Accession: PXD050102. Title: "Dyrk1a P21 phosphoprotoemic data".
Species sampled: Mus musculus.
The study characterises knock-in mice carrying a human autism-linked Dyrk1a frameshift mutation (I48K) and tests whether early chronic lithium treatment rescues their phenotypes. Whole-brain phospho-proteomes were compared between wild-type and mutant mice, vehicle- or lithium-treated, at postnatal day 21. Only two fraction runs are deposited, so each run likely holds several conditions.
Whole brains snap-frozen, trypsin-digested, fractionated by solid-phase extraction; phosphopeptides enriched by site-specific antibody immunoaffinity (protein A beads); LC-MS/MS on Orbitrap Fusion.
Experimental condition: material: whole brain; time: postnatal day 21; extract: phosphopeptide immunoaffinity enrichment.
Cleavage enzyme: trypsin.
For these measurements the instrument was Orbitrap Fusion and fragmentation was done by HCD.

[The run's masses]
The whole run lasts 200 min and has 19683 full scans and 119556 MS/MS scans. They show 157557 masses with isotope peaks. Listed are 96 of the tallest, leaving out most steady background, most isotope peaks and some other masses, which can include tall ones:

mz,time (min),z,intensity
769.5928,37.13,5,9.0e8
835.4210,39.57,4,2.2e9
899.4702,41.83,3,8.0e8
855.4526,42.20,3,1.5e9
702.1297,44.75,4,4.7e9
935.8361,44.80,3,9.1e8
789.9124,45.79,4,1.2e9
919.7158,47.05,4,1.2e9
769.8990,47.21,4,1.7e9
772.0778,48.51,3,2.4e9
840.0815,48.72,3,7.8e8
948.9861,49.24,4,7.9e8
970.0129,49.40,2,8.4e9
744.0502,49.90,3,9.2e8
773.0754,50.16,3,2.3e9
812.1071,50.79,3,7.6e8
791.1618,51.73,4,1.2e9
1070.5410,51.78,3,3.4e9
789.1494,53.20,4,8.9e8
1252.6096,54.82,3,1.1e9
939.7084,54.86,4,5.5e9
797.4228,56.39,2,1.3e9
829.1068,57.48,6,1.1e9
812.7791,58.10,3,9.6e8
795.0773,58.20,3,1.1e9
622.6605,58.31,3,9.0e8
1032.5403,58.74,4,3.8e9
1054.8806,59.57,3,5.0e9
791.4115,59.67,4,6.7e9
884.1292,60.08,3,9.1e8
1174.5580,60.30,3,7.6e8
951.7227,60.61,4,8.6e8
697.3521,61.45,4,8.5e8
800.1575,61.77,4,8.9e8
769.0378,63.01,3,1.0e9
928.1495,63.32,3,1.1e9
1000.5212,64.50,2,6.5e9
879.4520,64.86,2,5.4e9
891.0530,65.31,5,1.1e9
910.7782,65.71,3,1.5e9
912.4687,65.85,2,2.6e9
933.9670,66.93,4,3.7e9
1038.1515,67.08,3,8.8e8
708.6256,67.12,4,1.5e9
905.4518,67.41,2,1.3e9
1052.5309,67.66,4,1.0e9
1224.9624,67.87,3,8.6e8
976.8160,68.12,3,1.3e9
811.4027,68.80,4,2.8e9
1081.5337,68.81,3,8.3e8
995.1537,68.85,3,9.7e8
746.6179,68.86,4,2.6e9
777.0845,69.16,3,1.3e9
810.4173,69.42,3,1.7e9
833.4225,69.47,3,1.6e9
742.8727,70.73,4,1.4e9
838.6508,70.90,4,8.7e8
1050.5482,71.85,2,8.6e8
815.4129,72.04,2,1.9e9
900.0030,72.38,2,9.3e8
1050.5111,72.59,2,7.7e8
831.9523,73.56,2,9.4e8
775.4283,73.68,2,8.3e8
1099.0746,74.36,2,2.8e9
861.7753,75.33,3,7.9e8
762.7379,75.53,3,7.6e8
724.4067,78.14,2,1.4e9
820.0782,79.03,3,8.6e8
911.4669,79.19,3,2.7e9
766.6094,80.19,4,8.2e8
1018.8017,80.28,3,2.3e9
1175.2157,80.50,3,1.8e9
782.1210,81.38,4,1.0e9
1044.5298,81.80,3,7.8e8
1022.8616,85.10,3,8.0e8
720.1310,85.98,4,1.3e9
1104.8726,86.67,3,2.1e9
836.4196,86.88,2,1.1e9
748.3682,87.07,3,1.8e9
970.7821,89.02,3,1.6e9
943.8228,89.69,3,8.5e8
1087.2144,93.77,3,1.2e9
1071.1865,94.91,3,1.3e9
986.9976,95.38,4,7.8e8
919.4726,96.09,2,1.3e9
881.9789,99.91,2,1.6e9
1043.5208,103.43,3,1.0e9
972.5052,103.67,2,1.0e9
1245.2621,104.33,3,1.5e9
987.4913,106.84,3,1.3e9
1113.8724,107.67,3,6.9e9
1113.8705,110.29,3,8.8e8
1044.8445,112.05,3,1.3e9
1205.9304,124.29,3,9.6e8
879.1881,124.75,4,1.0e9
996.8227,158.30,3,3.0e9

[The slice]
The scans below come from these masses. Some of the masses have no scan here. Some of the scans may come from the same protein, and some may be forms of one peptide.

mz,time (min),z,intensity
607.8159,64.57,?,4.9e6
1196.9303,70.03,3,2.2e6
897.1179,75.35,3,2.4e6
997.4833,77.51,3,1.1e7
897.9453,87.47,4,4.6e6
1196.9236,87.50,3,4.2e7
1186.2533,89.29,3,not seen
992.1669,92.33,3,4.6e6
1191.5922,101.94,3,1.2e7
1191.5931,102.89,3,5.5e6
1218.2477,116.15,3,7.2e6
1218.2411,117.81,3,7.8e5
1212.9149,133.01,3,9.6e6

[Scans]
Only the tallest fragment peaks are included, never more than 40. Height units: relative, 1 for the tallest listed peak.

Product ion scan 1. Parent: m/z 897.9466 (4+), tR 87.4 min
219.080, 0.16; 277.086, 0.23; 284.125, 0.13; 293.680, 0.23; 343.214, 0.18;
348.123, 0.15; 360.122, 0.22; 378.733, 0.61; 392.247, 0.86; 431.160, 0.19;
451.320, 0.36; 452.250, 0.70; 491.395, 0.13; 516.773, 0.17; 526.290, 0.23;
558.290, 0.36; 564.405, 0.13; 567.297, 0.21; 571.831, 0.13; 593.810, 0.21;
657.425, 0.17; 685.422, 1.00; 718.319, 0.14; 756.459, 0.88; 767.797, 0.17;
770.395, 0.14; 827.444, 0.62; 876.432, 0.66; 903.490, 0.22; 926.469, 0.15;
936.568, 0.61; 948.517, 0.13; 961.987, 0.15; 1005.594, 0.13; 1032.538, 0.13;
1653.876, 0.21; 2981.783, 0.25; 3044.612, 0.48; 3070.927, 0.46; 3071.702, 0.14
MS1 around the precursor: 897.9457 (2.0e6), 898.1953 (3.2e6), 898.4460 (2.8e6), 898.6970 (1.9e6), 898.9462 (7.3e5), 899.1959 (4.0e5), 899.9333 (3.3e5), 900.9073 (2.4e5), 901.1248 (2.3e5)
Candidates, best first: {"[TMTpro]-SPPVAM[Oxidation]ETASTGM[Oxidation]AAVPDALDHS[Phospho]PSSTLK[TMTpro]": "90%"}
Marked peaks: 219.080 (AM[Oxidation] internal), 277.086 (M[Oxidation]E internal), 284.125 (PDA internal), 348.123 (AM[Oxidation]E internal), 392.247 (b1+), 451.320 (y1+), 564.405 (y2+), 571.831 (y8-H3PO4++), 657.425 (a4+), 685.422 (b4+), 756.459 (b5+), 770.395 (y11++), 827.444 (y13-H3PO4++), 876.432 (y13++), 903.490 (b6+), 936.568 (y6+), 1005.594 (y7-H3PO4+), 1032.538 (b7+), 1653.876 (y13-H3PO4+)

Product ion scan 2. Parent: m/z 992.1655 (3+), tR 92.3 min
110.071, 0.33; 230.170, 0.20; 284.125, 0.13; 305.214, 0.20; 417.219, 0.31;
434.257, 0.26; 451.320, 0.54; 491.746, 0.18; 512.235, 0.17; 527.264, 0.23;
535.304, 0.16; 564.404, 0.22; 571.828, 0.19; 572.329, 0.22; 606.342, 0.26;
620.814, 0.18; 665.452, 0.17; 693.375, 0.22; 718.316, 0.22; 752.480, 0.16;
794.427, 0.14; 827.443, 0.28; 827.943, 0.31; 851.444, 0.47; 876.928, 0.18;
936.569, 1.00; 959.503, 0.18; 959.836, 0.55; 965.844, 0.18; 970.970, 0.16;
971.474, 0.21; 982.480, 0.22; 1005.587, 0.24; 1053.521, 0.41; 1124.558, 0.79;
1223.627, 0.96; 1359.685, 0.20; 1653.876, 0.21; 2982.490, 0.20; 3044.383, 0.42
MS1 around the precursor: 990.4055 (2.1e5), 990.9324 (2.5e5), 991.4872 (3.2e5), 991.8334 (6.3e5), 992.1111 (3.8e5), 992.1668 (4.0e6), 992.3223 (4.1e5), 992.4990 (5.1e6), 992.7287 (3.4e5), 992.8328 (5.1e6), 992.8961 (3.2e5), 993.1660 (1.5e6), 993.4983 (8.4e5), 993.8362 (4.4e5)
Against scan 1, the neutral mass is about 614.28 Da lighter. Recurring here: that scan's y1+, y2+ and y6+.
Candidates, best first: {"[TMTpro]-ETASTGMAAVPDALDHS[Phospho]PSSTLK[TMTpro]": "99%"}
Marked peaks: 110.071 (imm(H)), 284.125 (PDA internal), 305.214 (cleaved tag), 434.257 (b1+), 451.320 (y1+), 512.235 (PDALD internal), 535.304 (b2+), 564.404 (y2+), 571.828 (y8-H3PO4++), 572.329 (y8-H3PO4++ M+1), 606.342 (b3+), 620.814 (y8++), 665.452 (y3+), 693.375 (b4+), 752.480 (y4+), 794.427 (b5+), 827.443 (y13-H3PO4++), 827.943 (y13-H3PO4++ M+1), 851.444 (b6+), 936.569 (y6+), 959.503 (prec-H3PO4+++), 959.836 (prec-H3PO4+++ M+1), 970.970 (b17-H3PO4++), 971.474 (b17-H3PO4++ M+1), 982.480 (b7+), 1005.587 (y7-H3PO4+), 1053.521 (b8+), 1124.558 (b9+), 1223.627 (b10+), 1653.876 (y13-H3PO4+)

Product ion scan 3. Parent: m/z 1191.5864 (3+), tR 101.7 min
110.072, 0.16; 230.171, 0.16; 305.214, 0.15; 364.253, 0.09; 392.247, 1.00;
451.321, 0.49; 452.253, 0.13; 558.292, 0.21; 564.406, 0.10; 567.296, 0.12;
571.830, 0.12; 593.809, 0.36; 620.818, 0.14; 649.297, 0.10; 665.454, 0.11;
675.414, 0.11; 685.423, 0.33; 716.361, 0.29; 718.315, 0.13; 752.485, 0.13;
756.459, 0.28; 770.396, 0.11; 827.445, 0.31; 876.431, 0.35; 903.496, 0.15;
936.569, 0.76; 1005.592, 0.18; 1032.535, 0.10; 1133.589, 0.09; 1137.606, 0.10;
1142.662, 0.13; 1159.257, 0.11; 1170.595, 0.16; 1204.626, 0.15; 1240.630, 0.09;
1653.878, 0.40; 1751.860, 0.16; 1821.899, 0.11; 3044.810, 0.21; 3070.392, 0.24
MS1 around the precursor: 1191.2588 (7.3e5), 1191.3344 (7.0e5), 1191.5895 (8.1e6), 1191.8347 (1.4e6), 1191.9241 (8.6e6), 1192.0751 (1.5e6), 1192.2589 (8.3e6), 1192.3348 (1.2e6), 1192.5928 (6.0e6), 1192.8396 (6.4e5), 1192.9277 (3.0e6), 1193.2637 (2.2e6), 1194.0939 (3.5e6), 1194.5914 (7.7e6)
Against scan 1, this peptide measures about 16.02 Da lighter. Shared peaks include scan 1's b5+, b6+, b7+, y1+, y2+, y6+, y11++ and y13++.
Candidates, best first: {"[TMTpro]-SPPVAM[Oxidation]ETASTGMAAVPDALDHS[Phospho]PSSTLK[TMTpro]": "99%"}
Marked peaks: 110.072 (imm(H)), 305.214 (cleaved tag), 364.253 (a1+), 392.247 (b1+), 451.321 (y1+), 564.406 (y2+), 571.830 (y8-H3PO4++), 620.818 (y8++), 649.297 (PDALDH internal), 665.454 (y3+), 685.423 (b4+), 752.485 (y4+), 756.459 (b5+), 770.396 (y11++), 827.445 (y13-H3PO4++), 876.431 (y13++), 903.496 (b6+), 936.569 (y6+), 1005.592 (y7-H3PO4+), 1032.535 (b7+), 1133.589 (b8+), 1142.662 (y8-H3PO4+), 1204.626 (b9+), 1240.630 (y8+), 1653.878 (y13-H3PO4+), 1751.860 (y13+), 1821.899 (b16+)

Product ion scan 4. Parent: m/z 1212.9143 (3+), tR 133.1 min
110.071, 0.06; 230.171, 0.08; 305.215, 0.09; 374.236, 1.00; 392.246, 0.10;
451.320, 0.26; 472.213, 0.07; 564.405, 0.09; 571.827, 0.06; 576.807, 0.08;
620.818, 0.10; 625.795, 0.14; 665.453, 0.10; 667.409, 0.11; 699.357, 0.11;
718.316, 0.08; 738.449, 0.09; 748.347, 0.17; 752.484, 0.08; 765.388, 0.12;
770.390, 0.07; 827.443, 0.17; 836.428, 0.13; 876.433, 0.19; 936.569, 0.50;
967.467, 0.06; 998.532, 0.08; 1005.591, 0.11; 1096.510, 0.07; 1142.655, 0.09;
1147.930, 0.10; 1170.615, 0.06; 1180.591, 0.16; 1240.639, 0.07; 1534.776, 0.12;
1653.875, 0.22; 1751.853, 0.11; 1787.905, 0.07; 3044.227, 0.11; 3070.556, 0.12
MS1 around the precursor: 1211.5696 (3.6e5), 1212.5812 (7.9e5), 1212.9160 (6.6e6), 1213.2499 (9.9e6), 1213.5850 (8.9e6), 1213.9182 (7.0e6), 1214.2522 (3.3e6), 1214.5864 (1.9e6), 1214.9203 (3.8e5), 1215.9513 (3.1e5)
Against scan 1, the neutral mass is about 47.96 Da heavier. Recurring here: scan 1's y1+, y2+, y6+, y11++ and y13++.
Candidates, best first: {"[TMTpro]-S[Phospho]PPVAMETASTGMAAVPDALDHS[Phospho]PSSTLK[TMTpro]": "99%"}
Marked peaks: 110.071 (imm(H)), 305.215 (cleaved tag), 451.320 (y1+), 472.213 (b1+), 564.405 (y2+), 571.827 (y8-H3PO4++), 620.818 (y8++), 665.453 (y3+), 667.409 (b4-H3PO4+), 738.449 (b5-H3PO4+), 752.484 (y4+), 765.388 (b4+), 770.390 (y11++), 827.443 (y13-H3PO4++), 836.428 (b5+), 876.433 (y13++), 936.569 (y6+), 967.467 (b6+), 998.532 (b7-H3PO4+), 1005.591 (y7-H3PO4+), 1096.510 (b7+), 1142.655 (y8-H3PO4+), 1170.615 (b9-H3PO4+), 1240.639 (y8+), 1653.875 (y13-H3PO4+), 1751.853 (y13+), 1787.905 (b16-H3PO4+)

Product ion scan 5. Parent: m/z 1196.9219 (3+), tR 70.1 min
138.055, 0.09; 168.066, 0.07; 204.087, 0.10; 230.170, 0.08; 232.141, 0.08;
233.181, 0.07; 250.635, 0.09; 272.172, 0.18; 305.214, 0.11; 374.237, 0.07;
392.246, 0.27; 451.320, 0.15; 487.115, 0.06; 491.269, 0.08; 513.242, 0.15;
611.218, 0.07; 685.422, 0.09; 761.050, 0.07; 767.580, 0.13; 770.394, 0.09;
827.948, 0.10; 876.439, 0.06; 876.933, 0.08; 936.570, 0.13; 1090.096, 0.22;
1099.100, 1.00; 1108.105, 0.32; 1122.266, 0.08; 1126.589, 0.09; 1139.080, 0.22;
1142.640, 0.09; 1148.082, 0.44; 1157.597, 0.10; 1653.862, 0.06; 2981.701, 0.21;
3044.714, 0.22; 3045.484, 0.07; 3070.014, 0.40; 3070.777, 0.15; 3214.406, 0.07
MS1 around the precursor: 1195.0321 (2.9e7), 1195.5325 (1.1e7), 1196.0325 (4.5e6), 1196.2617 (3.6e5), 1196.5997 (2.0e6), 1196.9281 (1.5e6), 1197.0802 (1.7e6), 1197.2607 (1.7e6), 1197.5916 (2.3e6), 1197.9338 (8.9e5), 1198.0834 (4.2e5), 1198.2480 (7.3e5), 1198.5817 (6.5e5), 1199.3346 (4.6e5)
Same neutral mass as scan 1, at another charge, but 17 min earlier. Recurring here: that scan's b1+, b4+, y1+, y6+, y11++ and y13++.
Candidates, best first: {"[TMTpro]-SPPVAM[Oxidation]ETASTGM[Oxidation]AAVPDALDHS[Phospho]PSSTLK[TMTpro]": "90%"}
Marked peaks: 305.214 (cleaved tag), 392.246 (b1+), 451.320 (y1+), 685.422 (b4+), 770.394 (y11++), 876.439 (y13++), 876.933 (y13++ M+1), 936.570 (y6+), 1142.640 (y8-H3PO4+), 1653.862 (y13-H3PO4+)

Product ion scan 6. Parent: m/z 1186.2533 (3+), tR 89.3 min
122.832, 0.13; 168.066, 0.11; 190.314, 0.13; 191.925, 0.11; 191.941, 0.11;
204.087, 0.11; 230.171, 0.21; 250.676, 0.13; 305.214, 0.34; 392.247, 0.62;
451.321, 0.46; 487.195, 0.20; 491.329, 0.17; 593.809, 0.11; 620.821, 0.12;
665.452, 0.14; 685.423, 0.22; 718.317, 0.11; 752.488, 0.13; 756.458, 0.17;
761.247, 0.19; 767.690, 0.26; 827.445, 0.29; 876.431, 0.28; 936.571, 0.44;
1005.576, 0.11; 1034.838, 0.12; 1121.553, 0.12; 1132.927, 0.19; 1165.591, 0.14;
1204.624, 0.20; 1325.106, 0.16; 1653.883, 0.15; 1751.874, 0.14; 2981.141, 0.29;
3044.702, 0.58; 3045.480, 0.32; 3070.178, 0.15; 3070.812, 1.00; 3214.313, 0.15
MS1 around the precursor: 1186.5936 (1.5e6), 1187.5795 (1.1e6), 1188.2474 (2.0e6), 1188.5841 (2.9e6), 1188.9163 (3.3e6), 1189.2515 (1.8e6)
Against scan 4, this peptide measures about 79.98 Da lighter. The peaks in common include that scan's y1+, y3+, y4+, y6+, y8++, y13+ and y13++. Shifted by that mass: that scan's b5+ to 756.458.
Candidates, best first: {"[TMTpro]-SPPVAMETASTGMAAVPDALDHS[Phospho]PSSTLK[TMTpro]": "90%"}
Marked peaks: 305.214 (cleaved tag), 392.247 (b1+), 451.321 (y1+), 620.821 (y8++), 665.452 (y3+), 685.423 (b4+), 752.488 (y4+), 756.458 (b5+), 827.445 (y13-H3PO4++), 876.431 (y13++), 936.571 (y6+), 1653.883 (y13-H3PO4+), 1751.874 (y13+)

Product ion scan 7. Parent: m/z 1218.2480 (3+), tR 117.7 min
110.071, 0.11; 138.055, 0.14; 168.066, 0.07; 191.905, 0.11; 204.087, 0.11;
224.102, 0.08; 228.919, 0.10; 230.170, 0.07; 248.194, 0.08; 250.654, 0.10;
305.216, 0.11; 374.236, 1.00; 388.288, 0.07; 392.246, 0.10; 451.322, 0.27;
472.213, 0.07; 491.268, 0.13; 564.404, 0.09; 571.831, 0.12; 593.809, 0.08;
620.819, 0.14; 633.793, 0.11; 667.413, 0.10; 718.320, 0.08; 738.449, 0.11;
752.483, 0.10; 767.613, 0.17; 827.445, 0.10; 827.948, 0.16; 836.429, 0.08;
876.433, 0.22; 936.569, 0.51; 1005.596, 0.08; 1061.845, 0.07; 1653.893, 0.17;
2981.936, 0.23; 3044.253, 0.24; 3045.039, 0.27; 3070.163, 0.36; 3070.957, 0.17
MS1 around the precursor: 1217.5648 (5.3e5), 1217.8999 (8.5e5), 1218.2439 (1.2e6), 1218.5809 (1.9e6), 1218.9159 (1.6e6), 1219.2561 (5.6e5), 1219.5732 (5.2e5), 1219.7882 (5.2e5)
Compared with scan 1, the neutral mass is about 63.96 Da heavier. Recurring here: that scan's y1+, y2+, y6+ and y13++.
Candidates, best first: {"[TMTpro]-S[Phospho]PPVAM[Oxidation]ETASTGMAAVPDALDHS[Phospho]PSSTLK[TMTpro]": "85%", "[TMTpro]-S[Phospho]PPVAMETASTGM[Oxidation]AAVPDALDHS[Phospho]PSSTLK[TMTpro]": "5%"}
The fragments leave the site open.
Marked peaks under the best match: 110.071 (imm(H)), 305.216 (cleaved tag), 451.322 (y1+), 472.213 (b1+), 564.404 (y2+), 571.831 (y8-H3PO4++), 620.819 (y8++), 667.413 (b4-H3PO4+), 738.449 (b5-H3PO4+), 752.483 (y4+), 827.445 (y13-H3PO4++), 827.948 (y13-H3PO4++ M+1), 836.429 (b5+), 876.433 (y13++), 936.569 (y6+), 1005.596 (y7-H3PO4+), 1653.893 (y13-H3PO4+)

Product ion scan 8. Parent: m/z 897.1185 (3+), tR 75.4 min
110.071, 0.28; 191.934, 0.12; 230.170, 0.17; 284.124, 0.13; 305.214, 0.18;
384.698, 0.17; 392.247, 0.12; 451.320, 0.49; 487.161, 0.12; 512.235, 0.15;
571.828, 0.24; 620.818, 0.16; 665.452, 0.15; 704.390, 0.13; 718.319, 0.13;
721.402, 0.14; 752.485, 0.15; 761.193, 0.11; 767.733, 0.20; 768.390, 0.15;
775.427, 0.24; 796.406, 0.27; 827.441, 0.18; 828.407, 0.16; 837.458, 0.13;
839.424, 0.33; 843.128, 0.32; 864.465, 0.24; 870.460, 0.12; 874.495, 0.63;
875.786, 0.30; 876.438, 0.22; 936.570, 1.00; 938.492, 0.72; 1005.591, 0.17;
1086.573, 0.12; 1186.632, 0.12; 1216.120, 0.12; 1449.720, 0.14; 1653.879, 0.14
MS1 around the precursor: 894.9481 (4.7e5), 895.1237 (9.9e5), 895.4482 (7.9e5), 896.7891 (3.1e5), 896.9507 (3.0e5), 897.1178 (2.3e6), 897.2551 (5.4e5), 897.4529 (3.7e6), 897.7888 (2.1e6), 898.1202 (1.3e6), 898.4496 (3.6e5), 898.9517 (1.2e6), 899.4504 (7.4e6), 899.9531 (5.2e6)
Compared with scan 3, this peptide measures about 883.40 Da lighter. Shared peaks include that scan's b1+, y1+, y3+, y4+, y6+, y8++ and y13++. Moved by the same mass: that scan's b16+ to 938.492 (b7+ here).
Candidates, best first: {"[TMTpro]-STGM[Oxidation]AAVPDALDHS[Phospho]PSSTLK[TMTpro]": "99%"}
Marked peaks: 110.071 (imm(H)), 284.124 (PDA internal), 305.214 (cleaved tag), 392.247 (b1+), 451.320 (y1+), 512.235 (PDALD internal), 571.828 (y8-H3PO4++), 620.818 (y8++), 665.452 (y3+), 704.390 (b5-CH4SO+), 721.402 (y11-H3PO4++), 752.485 (y4+), 768.390 (b5+), 775.427 (b6-CH4SO+), 827.441 (y13-H3PO4++), 828.407 (b14-H3PO4++), 839.424 (b6+), 864.465 (prec-H3PO4+++), 874.495 (b7-CH4SO+), 875.786 (prec-CH4SO+++), 876.438 (y13++), 936.570 (y6+), 938.492 (b7+), 1005.591 (y7-H3PO4+), 1086.573 (b9-CH4SO+), 1449.720 (b12+), 1653.879 (y13-H3PO4+)

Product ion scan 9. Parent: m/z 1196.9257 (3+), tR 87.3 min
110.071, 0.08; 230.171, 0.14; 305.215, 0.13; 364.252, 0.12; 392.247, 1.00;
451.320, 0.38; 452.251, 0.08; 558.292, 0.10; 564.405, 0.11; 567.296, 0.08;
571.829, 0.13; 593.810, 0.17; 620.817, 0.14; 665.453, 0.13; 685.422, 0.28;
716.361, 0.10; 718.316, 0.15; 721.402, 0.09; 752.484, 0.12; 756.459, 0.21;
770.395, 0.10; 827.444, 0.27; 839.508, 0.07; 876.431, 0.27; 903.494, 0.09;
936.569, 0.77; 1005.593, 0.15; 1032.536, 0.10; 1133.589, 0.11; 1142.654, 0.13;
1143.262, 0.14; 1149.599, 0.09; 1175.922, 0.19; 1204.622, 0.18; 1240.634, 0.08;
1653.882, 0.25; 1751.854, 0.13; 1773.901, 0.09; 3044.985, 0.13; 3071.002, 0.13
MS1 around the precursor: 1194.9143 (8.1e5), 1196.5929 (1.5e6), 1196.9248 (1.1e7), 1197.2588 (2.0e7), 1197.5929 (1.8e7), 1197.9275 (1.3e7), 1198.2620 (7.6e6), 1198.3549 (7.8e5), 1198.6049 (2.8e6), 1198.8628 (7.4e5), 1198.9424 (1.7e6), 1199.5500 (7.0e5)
Same neutral mass as scan 1, in a different charge state and at about the same time. Shared peaks include scan 1's b5+, b6+, b7+, y1+, y2+, y6+, y11++ and y13++.
Candidates, best first: {"[TMTpro]-SPPVAM[Oxidation]ETASTGM[Oxidation]AAVPDALDHS[Phospho]PSSTLK[TMTpro]": "99%"}
Marked peaks: 110.071 (imm(H)), 305.215 (cleaved tag), 364.252 (a1+), 392.247 (b1+), 451.320 (y1+), 564.405 (y2+), 571.829 (y8-H3PO4++), 620.817 (y8++), 665.453 (y3+), 685.422 (b4+), 721.402 (y11-H3PO4++), 752.484 (y4+), 756.459 (b5+), 770.395 (y11++), 827.444 (y13-H3PO4++), 876.431 (y13++), 903.494 (b6+), 936.569 (y6+), 1005.593 (y7-H3PO4+), 1032.536 (b7+), 1133.589 (b8+), 1142.654 (y8-H3PO4+), 1204.622 (b9+), 1240.634 (y8+), 1653.882 (y13-H3PO4+), 1751.854 (y13+), 1773.901 (b16-CH4SO+)

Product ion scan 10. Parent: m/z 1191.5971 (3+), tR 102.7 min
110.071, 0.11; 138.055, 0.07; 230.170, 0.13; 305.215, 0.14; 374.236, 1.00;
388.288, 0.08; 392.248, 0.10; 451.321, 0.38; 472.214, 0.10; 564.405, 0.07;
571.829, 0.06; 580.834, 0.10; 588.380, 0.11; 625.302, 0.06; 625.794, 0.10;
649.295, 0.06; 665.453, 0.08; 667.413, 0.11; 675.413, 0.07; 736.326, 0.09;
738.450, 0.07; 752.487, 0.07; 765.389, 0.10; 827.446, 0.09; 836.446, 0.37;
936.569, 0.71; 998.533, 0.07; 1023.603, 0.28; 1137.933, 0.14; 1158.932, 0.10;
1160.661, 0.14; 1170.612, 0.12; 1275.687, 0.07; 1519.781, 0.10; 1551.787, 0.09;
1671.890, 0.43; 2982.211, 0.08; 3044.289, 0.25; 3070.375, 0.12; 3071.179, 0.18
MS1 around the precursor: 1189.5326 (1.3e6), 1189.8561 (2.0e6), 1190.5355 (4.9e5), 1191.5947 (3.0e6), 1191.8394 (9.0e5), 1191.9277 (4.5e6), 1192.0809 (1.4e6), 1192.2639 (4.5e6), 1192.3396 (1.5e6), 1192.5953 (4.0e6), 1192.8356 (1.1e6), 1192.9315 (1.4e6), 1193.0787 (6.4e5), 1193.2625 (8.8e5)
Same precursor as scan 3. A modification may sit on another residue here, which would move the fragments between the two sites. Shared peaks include scan 3's y1+, y2+, y3+, y4+ and y6+.
Candidates, best first: {"[TMTpro]-S[Phospho]PPVAMETASTGM[Oxidation]AAVPDALDHSPSSTLK[TMTpro]": "98%"}
Marked peaks: 110.071 (imm(H)), 305.215 (cleaved tag), 451.321 (y1+), 472.214 (b1+), 564.405 (y2+), 571.829 (y8-H2O++), 580.834 (y8++), 625.302 (PPVAME internal), 649.295 (PDALDH internal), 665.453 (y3+), 667.413 (b4-H3PO4+), 738.450 (b5-H3PO4+), 752.487 (y4+), 765.389 (b4+), 827.446 (y13-H2O++), 836.446 (y13++), 936.569 (y6+), 998.533 (b7-H3PO4+), 1023.603 (y7+), 1158.932 (prec-H3PO4+++), 1160.661 (y8+), 1170.612 (b9-H3PO4+), 1275.687 (y9+), 1671.890 (y13+)

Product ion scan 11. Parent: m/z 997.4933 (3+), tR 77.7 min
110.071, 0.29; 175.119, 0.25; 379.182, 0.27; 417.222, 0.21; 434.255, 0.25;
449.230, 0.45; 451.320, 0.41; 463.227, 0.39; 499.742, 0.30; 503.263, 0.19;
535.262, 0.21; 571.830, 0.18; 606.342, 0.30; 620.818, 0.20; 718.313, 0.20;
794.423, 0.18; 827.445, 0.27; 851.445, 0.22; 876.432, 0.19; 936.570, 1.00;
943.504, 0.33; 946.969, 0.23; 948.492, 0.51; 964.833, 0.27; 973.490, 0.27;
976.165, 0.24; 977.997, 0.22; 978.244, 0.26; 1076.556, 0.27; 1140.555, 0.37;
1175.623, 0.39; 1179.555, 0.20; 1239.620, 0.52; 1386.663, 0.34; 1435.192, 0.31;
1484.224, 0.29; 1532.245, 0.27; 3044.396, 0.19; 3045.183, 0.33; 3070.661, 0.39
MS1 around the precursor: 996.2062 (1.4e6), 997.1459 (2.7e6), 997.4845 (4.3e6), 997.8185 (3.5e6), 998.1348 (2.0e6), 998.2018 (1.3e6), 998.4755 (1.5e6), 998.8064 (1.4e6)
Compared with scan 2, the neutral mass is about 15.98 Da heavier. The peaks in common include that scan's b1+, b3+, b5+, b6+, y1+, y6+ and y8++. Shifted by that mass: that scan's b9+ to 1140.555, b10+ to 1239.620.
Candidates, best first: {"[TMTpro]-ETASTGM[Oxidation]AAVPDALDHS[Phospho]PSSTLK[TMTpro]": "90%"}
Marked peaks: 110.071 (imm(H)), 434.255 (b1+), 451.320 (y1+), 571.830 (y8-H3PO4++), 606.342 (b3+), 620.818 (y8++), 794.423 (b5+), 827.445 (y13-H3PO4++), 851.445 (b6+), 876.432 (y13++), 936.570 (y6+), 964.833 (prec-H3PO4+++), 976.165 (prec-CH4SO+++), 1076.556 (b9-CH4SO+), 1140.555 (b9+), 1175.623 (b10-CH4SO+), 1239.620 (b10+)

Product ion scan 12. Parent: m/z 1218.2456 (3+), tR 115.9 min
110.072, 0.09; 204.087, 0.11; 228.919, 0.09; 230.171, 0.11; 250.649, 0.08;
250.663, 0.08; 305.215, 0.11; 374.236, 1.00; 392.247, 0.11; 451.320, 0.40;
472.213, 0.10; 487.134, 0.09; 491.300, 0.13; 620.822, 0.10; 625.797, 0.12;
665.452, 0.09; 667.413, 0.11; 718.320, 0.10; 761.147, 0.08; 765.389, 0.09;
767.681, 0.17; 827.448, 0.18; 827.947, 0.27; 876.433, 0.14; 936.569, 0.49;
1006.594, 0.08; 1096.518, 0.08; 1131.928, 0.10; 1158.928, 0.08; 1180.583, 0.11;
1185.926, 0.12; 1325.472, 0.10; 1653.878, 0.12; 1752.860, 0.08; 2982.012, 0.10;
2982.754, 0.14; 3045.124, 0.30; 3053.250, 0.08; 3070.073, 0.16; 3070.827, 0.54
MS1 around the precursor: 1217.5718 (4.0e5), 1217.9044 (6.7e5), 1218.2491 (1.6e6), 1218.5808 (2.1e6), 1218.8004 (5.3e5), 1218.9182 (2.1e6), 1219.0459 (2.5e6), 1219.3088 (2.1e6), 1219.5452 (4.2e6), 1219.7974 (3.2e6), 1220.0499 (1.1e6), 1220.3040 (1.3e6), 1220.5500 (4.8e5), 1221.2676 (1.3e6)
The same precursor as scan 7, but 2 min earlier. A modification may sit on another residue here, which would move the fragments between the two sites. Shared peaks include that scan's b1+, y1+, y6+, y8++ and y13++.
Candidates, best first: {"[TMTpro]-S[Phospho]PPVAMETASTGM[Oxidation]AAVPDALDHS[Phospho]PSSTLK[TMTpro]": "60%", "[TMTpro]-S[Phospho]PPVAM[Oxidation]ETASTGMAAVPDALDHS[Phospho]PSSTLK[TMTpro]": "30%"}
The fragments leave the site open.
Marked peaks under the best match: 110.072 (imm(H)), 305.215 (cleaved tag), 451.320 (y1+), 472.213 (b1+), 620.822 (y8++), 665.452 (y3+), 667.413 (b4-H3PO4+), 765.389 (b4+), 827.448 (y13-H3PO4++), 827.947 (y13-H3PO4++ M+1), 876.433 (y13++), 936.569 (y6+), 1096.518 (b7+), 1653.878 (y13-H3PO4+)

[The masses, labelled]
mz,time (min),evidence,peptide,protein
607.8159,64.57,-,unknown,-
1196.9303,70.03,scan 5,[TMTpro]-SPPVAM[Oxidation]ETASTGM[Oxidation]AAVPDALDHS[Phospho]PSSTLK[TMTpro],Rtn1
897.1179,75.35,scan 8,[TMTpro]-STGM[Oxidation]AAVPDALDHS[Phospho]PSSTLK[TMTpro],Rtn1
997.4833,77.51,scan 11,[TMTpro]-ETASTGM[Oxidation]AAVPDALDHS[Phospho]PSSTLK[TMTpro],Rtn1
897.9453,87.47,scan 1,[TMTpro]-SPPVAM[Oxidation]ETASTGM[Oxidation]AAVPDALDHS[Phospho]PSSTLK[TMTpro],Rtn1
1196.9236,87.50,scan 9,[TMTpro]-SPPVAM[Oxidation]ETASTGM[Oxidation]AAVPDALDHS[Phospho]PSSTLK[TMTpro],Rtn1
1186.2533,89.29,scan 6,[TMTpro]-SPPVAMETASTGMAAVPDALDHS[Phospho]PSSTLK[TMTpro],Rtn1
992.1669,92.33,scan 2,[TMTpro]-ETASTGMAAVPDALDHS[Phospho]PSSTLK[TMTpro],Rtn1
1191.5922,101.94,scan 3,[TMTpro]-SPPVAM[Oxidation]ETASTGMAAVPDALDHS[Phospho]PSSTLK[TMTpro],Rtn1
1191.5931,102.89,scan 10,[TMTpro]-S[Phospho]PPVAMETASTGM[Oxidation]AAVPDALDHSPSSTLK[TMTpro],Rtn1
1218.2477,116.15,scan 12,[TMTpro]-S[Phospho]PPVAMETASTGM[Oxidation]AAVPDALDHS[Phospho]PSSTLK[TMTpro] (site uncertain),Rtn1
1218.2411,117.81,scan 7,[TMTpro]-S[Phospho]PPVAM[Oxidation]ETASTGMAAVPDALDHS[Phospho]PSSTLK[TMTpro] (site uncertain),Rtn1
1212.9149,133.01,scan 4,[TMTpro]-S[Phospho]PPVAMETASTGMAAVPDALDHS[Phospho]PSSTLK[TMTpro],Rtn1

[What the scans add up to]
- Scans 1, 2, 3, 4, 5, 6, 7, 8, 9, 10, 11 and 12: 3 peptides of Reticulon-1 (Rtn1, Q8K0T0). These scans cover residues 70-98 of its 780 residues.